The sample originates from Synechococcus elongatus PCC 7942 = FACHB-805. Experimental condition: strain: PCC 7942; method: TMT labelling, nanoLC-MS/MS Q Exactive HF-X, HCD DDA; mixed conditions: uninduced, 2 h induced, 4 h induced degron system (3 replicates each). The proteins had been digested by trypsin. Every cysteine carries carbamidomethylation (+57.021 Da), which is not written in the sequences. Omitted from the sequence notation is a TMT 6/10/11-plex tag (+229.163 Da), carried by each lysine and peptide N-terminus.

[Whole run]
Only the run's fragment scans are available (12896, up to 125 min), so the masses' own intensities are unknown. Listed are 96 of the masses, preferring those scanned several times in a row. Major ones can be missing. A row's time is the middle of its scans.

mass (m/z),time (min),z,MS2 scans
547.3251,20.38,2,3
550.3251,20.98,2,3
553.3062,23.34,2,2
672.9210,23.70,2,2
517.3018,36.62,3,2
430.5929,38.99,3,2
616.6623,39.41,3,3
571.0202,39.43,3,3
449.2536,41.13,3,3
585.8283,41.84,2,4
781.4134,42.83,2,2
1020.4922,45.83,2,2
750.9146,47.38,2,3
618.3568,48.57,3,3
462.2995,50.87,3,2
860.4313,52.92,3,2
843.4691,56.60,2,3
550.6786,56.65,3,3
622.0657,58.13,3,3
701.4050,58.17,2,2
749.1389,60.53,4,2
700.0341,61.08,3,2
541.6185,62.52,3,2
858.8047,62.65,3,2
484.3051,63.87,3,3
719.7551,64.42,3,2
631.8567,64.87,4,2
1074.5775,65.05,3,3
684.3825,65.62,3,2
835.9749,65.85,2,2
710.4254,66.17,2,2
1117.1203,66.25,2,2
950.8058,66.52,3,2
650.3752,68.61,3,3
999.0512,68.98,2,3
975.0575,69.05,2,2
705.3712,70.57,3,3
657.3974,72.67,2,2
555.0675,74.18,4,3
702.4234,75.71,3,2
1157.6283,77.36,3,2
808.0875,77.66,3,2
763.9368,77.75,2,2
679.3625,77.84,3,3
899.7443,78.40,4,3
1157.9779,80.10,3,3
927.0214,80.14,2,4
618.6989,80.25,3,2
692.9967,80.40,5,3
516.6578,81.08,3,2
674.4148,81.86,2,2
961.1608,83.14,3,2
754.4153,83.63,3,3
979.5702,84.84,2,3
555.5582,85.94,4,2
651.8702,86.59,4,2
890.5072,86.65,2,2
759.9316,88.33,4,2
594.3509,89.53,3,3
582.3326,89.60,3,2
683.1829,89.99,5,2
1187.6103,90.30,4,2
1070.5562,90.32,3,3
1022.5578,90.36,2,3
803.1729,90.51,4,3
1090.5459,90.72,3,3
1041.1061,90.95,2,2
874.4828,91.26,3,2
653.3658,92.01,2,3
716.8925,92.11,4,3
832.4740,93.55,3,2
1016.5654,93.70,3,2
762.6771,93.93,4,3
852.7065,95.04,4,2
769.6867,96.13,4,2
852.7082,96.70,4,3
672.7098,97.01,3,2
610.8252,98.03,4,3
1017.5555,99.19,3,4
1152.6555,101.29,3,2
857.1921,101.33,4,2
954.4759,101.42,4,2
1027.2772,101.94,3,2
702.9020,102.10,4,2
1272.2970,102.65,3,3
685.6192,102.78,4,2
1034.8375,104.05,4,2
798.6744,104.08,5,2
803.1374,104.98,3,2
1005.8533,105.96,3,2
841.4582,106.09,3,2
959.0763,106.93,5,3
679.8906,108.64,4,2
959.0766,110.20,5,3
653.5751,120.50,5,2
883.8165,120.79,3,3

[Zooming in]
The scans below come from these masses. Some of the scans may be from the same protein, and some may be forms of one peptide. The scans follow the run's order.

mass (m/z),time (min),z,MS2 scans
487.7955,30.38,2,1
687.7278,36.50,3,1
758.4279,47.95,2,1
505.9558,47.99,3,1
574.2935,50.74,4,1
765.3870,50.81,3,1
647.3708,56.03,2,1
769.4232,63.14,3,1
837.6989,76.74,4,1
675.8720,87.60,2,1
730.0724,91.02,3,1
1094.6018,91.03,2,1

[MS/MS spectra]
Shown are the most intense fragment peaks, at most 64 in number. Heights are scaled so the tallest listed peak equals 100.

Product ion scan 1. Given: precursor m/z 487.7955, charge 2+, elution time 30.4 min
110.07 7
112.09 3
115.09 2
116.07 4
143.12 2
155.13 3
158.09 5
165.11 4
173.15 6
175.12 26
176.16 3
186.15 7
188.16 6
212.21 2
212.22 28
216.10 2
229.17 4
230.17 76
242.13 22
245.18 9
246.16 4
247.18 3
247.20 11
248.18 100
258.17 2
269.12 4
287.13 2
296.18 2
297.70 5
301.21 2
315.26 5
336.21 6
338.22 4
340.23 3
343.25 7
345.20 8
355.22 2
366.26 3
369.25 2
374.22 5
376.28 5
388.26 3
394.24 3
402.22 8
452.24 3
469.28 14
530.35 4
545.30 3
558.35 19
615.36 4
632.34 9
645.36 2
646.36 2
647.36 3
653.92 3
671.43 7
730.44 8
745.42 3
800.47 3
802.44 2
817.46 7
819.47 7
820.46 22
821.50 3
Ions assigned:
175.12,y1
545.30,y5
632.34,y6
343.25,b1
558.35,b4
671.43,b5
800.47,b6
158.09,y1-NH3
287.13,y2-NH3
315.26,a1
530.35,a4
112.09,Imm-R-NH3
230.17,tag ion
Peptide: ISGALER (secure, 99%)
Protein: Acetyl-coenzyme A carboxylase carboxyl transferase subunit beta (accD, Q54776)

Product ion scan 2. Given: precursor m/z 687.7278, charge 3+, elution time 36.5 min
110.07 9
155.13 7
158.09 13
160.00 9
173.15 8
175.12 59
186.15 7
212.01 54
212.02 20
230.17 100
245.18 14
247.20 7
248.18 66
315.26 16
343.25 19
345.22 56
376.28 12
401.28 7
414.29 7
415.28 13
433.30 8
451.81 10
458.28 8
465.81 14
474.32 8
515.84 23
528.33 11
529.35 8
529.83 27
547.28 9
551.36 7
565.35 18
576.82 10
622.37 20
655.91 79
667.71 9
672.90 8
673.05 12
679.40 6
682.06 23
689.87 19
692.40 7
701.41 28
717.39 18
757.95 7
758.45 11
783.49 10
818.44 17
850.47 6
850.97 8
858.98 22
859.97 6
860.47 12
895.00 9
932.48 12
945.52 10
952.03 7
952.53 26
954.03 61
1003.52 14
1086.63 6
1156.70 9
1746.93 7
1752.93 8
Ions assigned:
175.12,y1
345.22,y3
547.28,y5
717.39,y7
818.44,y8
932.48,y9
1003.52,y10
859.97,y14²⁺
343.25,b1
415.28,b3²⁺
465.81,b4²⁺
529.83,b5²⁺
565.35,b6²⁺
622.37,b7²⁺
672.90,b8²⁺
701.41,b9²⁺
757.95,b10²⁺
858.98,b12²⁺
158.09,y1-NH3
850.97,y14-H2O²⁺
692.40,b9-H2O²⁺
850.47,b12-NH3²⁺
315.26,a1
682.06,prec-NH3³⁺
230.17,tag ion
758.45,b10²⁺ M+1
860.47,y14²⁺ M+1
Peptide: LKETQANTGLSDAVR (secure, 99%)
Protein: Acetyl-coenzyme A carboxylase carboxyl transferase subunit beta (accD, Q54776)

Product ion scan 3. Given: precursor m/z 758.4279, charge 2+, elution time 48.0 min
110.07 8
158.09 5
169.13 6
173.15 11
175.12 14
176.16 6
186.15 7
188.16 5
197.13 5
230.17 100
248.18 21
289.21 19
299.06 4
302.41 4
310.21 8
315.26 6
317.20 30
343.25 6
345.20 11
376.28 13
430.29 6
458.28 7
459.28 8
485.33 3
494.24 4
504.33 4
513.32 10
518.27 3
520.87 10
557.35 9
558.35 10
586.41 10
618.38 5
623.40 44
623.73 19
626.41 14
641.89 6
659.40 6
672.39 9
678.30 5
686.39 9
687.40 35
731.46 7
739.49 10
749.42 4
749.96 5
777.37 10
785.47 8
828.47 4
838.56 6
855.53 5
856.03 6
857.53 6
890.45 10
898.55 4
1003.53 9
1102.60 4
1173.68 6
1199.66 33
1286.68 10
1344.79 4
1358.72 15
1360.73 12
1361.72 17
Ions assigned:
175.12,y1
518.27,y6
678.30,y7
777.37,y8
890.45,y9
1003.53,y10
1102.60,y11
1199.66,y12
317.20,b1
513.32,b3
626.41,b4
739.49,b5
838.56,b6
158.09,y1-NH3
289.21,a1
485.33,a3
749.42,prec-H2O²⁺
310.21,int PVI
230.17,tag ion
Peptide: SPVIIVCASGGAR (secure, 99%)
Protein: Acetyl-coenzyme A carboxylase carboxyl transferase subunit beta (accD, Q54776)

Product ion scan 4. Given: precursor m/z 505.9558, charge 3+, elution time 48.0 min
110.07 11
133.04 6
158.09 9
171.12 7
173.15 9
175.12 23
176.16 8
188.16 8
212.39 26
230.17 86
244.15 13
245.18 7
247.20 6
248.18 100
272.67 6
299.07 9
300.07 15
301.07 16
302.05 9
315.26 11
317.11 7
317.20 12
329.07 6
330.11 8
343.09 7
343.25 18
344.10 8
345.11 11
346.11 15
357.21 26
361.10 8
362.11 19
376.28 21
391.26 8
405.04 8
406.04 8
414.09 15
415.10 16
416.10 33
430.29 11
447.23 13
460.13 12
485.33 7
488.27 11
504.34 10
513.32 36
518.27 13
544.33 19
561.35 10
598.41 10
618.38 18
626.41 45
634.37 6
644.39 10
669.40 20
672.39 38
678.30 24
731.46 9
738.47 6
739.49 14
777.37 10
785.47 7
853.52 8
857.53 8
Same neutral mass as scan 3, at another charge and at about the same time. Shared peaks include that scan's b1, b3, b4, b5, y1, y6, y7 and y8.
Ions assigned:
175.12,y1
447.23,y5
518.27,y6
678.30,y7
777.37,y8
317.20,b1
513.32,b3
626.41,b4
739.49,b5
158.09,y1-NH3
485.33,a3
598.41,a4
133.04,Imm-C(cam)
230.17,tag ion
Peptide: SPVIIVCASGGAR (secure, 99%)
Protein: Acetyl-coenzyme A carboxylase carboxyl transferase subunit beta (accD, Q54776)

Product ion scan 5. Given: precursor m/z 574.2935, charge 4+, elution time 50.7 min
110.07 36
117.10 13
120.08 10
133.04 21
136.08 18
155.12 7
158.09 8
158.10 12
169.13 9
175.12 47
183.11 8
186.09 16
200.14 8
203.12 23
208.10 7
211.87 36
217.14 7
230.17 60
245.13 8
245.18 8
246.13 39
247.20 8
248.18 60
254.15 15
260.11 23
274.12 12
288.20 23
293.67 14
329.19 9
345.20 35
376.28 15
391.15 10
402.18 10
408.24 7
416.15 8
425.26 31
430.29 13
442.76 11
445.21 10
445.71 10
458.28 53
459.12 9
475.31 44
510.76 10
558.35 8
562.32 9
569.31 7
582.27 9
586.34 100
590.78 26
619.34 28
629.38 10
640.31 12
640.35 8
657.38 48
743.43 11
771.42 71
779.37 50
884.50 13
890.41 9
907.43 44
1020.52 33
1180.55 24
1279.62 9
Ions assigned:
175.12,y1
288.20,y2
425.26,y3
562.32,y4
619.34,y5
779.37,y6
907.43,y7
1020.52,y8
510.76,y8²⁺
1180.55,y9
590.78,y9²⁺
1279.62,y10
640.31,y10²⁺
345.20,b1
458.28,b2
586.34,b3
657.38,b4
771.42,b5
884.50,b6
158.09,y1-NH3
408.24,y3-NH3
890.41,y7-NH3
445.71,y7-NH3²⁺
582.27,y9-NH3²⁺
569.31,b3-NH3
640.35,b4-NH3
430.29,a2
558.35,a3
629.38,a4
743.43,a5
186.09,int AN
217.14,int LM-CO
245.13,int LM
246.13,int CL-CO
260.11,int VC
274.12,int CL
391.15,int MVC
402.18,int CLQ
110.07,Imm-H
133.04,Imm-C(cam)
230.17,tag ion
Peptide: DLQANLMVCLQCGHHLR (secure, 99%)
Protein: Acetyl-coenzyme A carboxylase carboxyl transferase subunit beta (accD, Q54776)

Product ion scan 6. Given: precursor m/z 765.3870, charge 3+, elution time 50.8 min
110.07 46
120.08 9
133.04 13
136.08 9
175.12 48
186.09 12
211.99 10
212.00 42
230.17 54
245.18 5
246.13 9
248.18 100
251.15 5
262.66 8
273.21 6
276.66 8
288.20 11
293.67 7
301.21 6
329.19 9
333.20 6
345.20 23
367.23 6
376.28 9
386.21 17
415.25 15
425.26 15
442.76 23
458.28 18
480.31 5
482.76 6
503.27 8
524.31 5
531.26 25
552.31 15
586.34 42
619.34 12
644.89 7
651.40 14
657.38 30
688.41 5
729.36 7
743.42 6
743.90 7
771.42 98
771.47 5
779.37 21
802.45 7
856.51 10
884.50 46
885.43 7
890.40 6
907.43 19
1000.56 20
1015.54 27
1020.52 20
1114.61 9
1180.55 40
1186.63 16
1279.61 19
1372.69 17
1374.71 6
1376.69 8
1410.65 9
Same neutral mass as scan 5, at another charge and at about the same time. Shared peaks include scan 5's y2, y3, y5, y6, y7, y8, y9 and y10.
Ions assigned:
175.12,y1
288.20,y2
425.26,y3
619.34,y5
779.37,y6
907.43,y7
1020.52,y8
1180.55,y9
1279.61,y10
1410.65,y11
345.20,b1
458.28,b2
586.34,b3
657.38,b4
771.42,b5
884.50,b6
1015.54,b7
1114.61,b8
890.40,y7-NH3
743.42,a5
856.51,a6
186.09,int AN
251.15,int HL
110.07,Imm-H
133.04,Imm-C(cam)
230.17,tag ion
Peptide: DLQANLMVCLQCGHHLR (secure, 99%)
Protein: Acetyl-coenzyme A carboxylase carboxyl transferase subunit beta (accD, Q54776)
Apparently also in the isolation window: DGEPTPAAIGFAR, 2+, precursor 765.91. Ions: b3 531.26, b5 729.36, y8 802.45, y10 1000.56, y12 1186.63

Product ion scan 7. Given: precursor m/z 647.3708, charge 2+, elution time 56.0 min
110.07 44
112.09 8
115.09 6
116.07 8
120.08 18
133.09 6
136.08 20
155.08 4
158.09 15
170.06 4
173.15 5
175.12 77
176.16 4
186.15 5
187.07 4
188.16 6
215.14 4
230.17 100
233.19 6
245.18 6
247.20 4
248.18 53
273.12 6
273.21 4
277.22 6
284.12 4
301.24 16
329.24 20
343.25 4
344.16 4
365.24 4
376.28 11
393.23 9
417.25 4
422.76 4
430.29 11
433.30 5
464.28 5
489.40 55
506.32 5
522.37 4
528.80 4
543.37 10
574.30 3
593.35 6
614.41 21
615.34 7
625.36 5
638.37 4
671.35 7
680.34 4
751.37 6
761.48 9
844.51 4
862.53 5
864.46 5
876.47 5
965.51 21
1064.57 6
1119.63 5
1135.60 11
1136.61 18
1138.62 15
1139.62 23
Ions assigned:
175.12,y1
680.34,y6
751.37,y7
864.46,y8
965.51,y9
329.24,b1
430.29,b2
543.37,b3
614.41,b4
761.48,b5
862.53,b6
1119.63,b9
158.09,y1-NH3
273.12,y2-NH3
344.16,y3-NH3
844.51,b6-H2O
301.24,a1
638.37,prec-H2O²⁺
112.09,Imm-R-NH3
120.08,Imm-F
230.17,tag ion
Peptide: VTLAFTAADR (secure, 99%)
Protein: Cofactor assembly of complex C subunit B (Synpcc7942_0675, Q31QG2)

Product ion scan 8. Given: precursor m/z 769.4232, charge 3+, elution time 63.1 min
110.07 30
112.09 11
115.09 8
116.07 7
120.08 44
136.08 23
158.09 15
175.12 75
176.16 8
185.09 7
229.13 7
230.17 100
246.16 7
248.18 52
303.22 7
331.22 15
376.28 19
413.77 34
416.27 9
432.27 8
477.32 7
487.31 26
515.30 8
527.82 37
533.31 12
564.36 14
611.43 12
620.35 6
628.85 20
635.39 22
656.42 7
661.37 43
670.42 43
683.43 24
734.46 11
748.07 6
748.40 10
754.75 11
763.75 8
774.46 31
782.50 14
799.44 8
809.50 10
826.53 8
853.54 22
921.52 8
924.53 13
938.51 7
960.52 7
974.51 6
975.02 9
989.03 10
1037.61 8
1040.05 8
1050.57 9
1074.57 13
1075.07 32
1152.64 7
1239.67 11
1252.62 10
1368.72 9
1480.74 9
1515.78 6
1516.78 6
Ions assigned:
175.12,y1
246.16,y2
670.42,y6
826.53,y7
413.77,y7²⁺
527.82,y9²⁺
628.85,y11²⁺
331.22,b1
432.27,b2
533.31,b3
661.37,b4
774.46,b5
921.52,b6
1050.57,b7
1252.62,b9
1480.74,b11
974.51,b15²⁺
158.09,y1-NH3
229.13,y2-NH3
809.50,y7-NH3
924.53,y8-NH3
1037.61,y9-NH3
1152.64,y10-NH3
1239.67,y11-NH3
1368.72,y12-NH3
1515.78,y13-NH3
515.30,b3-H2O
303.22,a1
763.75,prec-NH3³⁺
112.09,Imm-R-NH3
120.08,Imm-F
230.17,tag ion
975.02,b15²⁺ M+1
1516.78,y13-NH3 M+1
Peptide: TTTQLFESDLDRPTLIAR (secure, 99%)
Protein: Cofactor assembly of complex C subunit B (Synpcc7942_0675, Q31QG2)

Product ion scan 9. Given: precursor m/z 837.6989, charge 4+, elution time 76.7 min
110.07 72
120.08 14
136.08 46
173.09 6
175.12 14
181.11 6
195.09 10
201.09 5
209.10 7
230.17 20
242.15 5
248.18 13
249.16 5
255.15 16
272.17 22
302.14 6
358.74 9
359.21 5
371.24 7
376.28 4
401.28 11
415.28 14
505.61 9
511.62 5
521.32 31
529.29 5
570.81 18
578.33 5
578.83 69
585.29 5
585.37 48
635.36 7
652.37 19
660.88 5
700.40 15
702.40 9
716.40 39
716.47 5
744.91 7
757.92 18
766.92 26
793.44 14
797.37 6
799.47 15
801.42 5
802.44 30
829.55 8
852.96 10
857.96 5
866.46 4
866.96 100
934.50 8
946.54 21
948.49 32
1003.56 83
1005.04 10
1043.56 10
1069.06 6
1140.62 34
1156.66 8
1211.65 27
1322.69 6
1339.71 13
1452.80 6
Ions assigned:
175.12,y1
272.17,y2
371.24,y3
585.37,y5
700.40,y6
799.47,y7
946.54,y8
1003.56,y9
1140.62,y10
570.81,y10²⁺
1211.65,y11
1339.71,y12
1452.80,y13
359.21,b1
716.47,b2
358.74,b2²⁺
829.55,b3
415.28,b3²⁺
521.32,b5²⁺
1156.66,b6
578.83,b6²⁺
652.37,b7²⁺
716.40,b8²⁺
766.92,b9²⁺
802.44,b10²⁺
866.96,b11²⁺
948.49,b12²⁺
1005.04,b13²⁺
1069.06,b14²⁺
801.42,b17³⁺
255.15,y2-NH3
1322.69,y12-NH3
757.92,b9-H2O²⁺
793.44,b10-H2O²⁺
857.96,b11-H2O²⁺
173.09,int TA
181.11,int AH-CO
195.09,int HG
201.09,int AE
209.10,int AH
242.15,int LQ
302.14,int TAE
110.07,Imm-H
120.08,Imm-F
136.08,Imm-Y
230.17,tag ion
Peptide: EKLPDDFQTAEYLQAHGFVDTIVPR (secure, 99%)
Protein: Acetyl-coenzyme A carboxylase carboxyl transferase subunit beta (accD, Q54776)

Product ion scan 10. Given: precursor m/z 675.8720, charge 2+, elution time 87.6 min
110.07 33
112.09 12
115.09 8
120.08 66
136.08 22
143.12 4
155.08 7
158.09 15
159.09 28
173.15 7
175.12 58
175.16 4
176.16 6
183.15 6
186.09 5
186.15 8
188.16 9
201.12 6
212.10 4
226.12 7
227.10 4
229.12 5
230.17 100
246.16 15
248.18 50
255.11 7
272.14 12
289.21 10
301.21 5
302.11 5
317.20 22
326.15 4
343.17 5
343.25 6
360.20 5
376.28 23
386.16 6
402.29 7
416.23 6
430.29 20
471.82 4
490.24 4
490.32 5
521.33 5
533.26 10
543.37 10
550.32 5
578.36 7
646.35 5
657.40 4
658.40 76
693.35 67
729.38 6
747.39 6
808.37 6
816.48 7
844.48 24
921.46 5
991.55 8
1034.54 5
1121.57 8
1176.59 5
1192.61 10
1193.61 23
Ions assigned:
175.12,y1
360.20,y3
693.35,y5
808.37,y6
921.46,y7
1034.54,y8
317.20,b1
430.29,b2
543.37,b3
658.40,b4
844.48,b5
991.55,b6
158.09,y1-NH3
272.14,y2-NH3
343.17,y3-NH3
490.24,y4-NH3
289.21,a1
402.29,a2
816.48,a5
186.09,int AN
201.12,int LD-CO
229.12,int LD
302.11,int DW
112.09,Imm-R-NH3
120.08,Imm-F
159.09,Imm-W
230.17,tag ion
Peptide: SLLDWFANR (secure, 99%)
Protein: Acetyl-coenzyme A carboxylase carboxyl transferase subunit beta (accD, Q54776)

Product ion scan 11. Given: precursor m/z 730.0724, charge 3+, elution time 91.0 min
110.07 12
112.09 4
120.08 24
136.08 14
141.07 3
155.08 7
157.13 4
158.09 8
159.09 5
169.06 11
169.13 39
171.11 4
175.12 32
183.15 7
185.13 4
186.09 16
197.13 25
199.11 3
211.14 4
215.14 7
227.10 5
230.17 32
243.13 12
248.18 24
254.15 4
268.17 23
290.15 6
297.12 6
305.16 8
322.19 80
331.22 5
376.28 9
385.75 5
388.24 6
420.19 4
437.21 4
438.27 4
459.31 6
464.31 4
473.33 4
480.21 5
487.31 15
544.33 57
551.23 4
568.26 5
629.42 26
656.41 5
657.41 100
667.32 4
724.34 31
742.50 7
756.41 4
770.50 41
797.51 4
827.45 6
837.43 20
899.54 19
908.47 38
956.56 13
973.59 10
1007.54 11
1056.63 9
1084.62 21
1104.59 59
Ions assigned:
175.12,y1
322.19,y2
437.21,y3
568.26,y4
667.32,y5
724.34,y6
837.43,y7
908.47,y8
1007.54,y9
1104.59,y10
331.22,b1
388.24,b2
487.31,b3
544.33,b4
657.41,b5
770.50,b6
899.54,b7
956.56,b8
1084.62,b9
158.09,y1-NH3
305.16,y2-NH3
420.19,y3-NH3
551.23,y4-NH3
459.31,a3
629.42,a5
742.50,a6
1056.63,a9
157.13,int AL-CO
169.13,int PV-CO
171.11,int GL
185.13,int AL
186.09,int GQ
197.13,int PV
215.14,int LE-CO
243.13,int LE
268.17,int PVA
438.27,int PVALG
112.09,Imm-R-NH3
120.08,Imm-F
230.17,tag ion
Peptide: TGVGLLEGQPVALGVMDFR (secure, 99%)
Protein: Acetyl-coenzyme A carboxylase carboxyl transferase subunit beta (accD, Q54776)

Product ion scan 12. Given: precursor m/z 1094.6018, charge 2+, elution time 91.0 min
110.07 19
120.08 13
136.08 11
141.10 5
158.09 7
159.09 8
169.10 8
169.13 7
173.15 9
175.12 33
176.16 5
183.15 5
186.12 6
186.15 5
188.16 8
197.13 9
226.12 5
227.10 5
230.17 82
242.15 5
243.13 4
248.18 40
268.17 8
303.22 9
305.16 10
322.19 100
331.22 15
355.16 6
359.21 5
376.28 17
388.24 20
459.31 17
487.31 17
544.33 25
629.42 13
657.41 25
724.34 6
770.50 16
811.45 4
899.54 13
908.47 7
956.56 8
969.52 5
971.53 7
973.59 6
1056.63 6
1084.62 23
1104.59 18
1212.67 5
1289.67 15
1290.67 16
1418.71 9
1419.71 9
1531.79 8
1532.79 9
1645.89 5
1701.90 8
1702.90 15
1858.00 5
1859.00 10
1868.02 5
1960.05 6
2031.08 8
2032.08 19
Same neutral mass as scan 11, at another charge and at about the same time. Shared peaks include that scan's b7, b8, b9, y1, y2, y6, y8 and y10.
Ions assigned:
175.12,y1
322.19,y2
724.34,y6
908.47,y8
1104.59,y10
1289.67,y12
1418.71,y13
1531.79,y14
1701.90,y16
1858.00,y18
331.22,b1
388.24,b2
487.31,b3
544.33,b4
657.41,b5
770.50,b6
899.54,b7
956.56,b8
1084.62,b9
158.09,y1-NH3
305.16,y2-NH3
303.22,a1
459.31,a3
629.42,a5
1056.63,a9
169.13,int PV-CO
197.13,int PV
226.12,int QP
242.15,int ALG
243.13,int LE
268.17,int PVA
120.08,Imm-F
230.17,tag ion
1290.67,y12 M+1
1419.71,y13 M+1
1532.79,y14 M+1
1702.90,y16 M+1
1859.00,y18 M+1
Peptide: TGVGLLEGQPVALGVMDFR (secure, 99%)
Protein: Acetyl-coenzyme A carboxylase carboxyl transferase subunit beta (accD, Q54776)

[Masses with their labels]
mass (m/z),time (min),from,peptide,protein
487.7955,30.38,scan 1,ISGALER,accD
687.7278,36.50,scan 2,LKETQANTGLSDAVR,accD
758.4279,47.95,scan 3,SPVIIVCASGGAR,accD
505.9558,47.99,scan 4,SPVIIVCASGGAR,accD
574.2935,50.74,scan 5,DLQANLMVCLQCGHHLR,accD
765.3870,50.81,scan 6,DLQANLMVCLQCGHHLR,accD
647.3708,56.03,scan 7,VTLAFTAADR,Cofactor assembly of complex C subunit B (Q31QG2)
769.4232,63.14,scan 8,TTTQLFESDLDRPTLIAR,Cofactor assembly of complex C subunit B (Q31QG2)
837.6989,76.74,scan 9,EKLPDDFQTAEYLQAHGFVDTIVPR,accD
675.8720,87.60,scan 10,SLLDWFANR,accD
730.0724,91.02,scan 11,TGVGLLEGQPVALGVMDFR,accD
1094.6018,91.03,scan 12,TGVGLLEGQPVALGVMDFR,accD

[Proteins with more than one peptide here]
- Scans 1, 2, 3, 4, 5, 6, 9, 10, 11 and 12: 7 peptides of Acetyl-coenzyme A carboxylase carboxyl transferase subunit beta (accD, Q54776). These scans cover residues 2-10, 44-60, 101-134, 160-172, 186-192 and 245-269 of its 305 residues.
- Scans 7 and 8: 2 peptides of Cofactor assembly of complex C subunit B (Synpcc7942_0675, Q31QG2). These scans cover residues 33-50 and 138-147 of its 173 residues.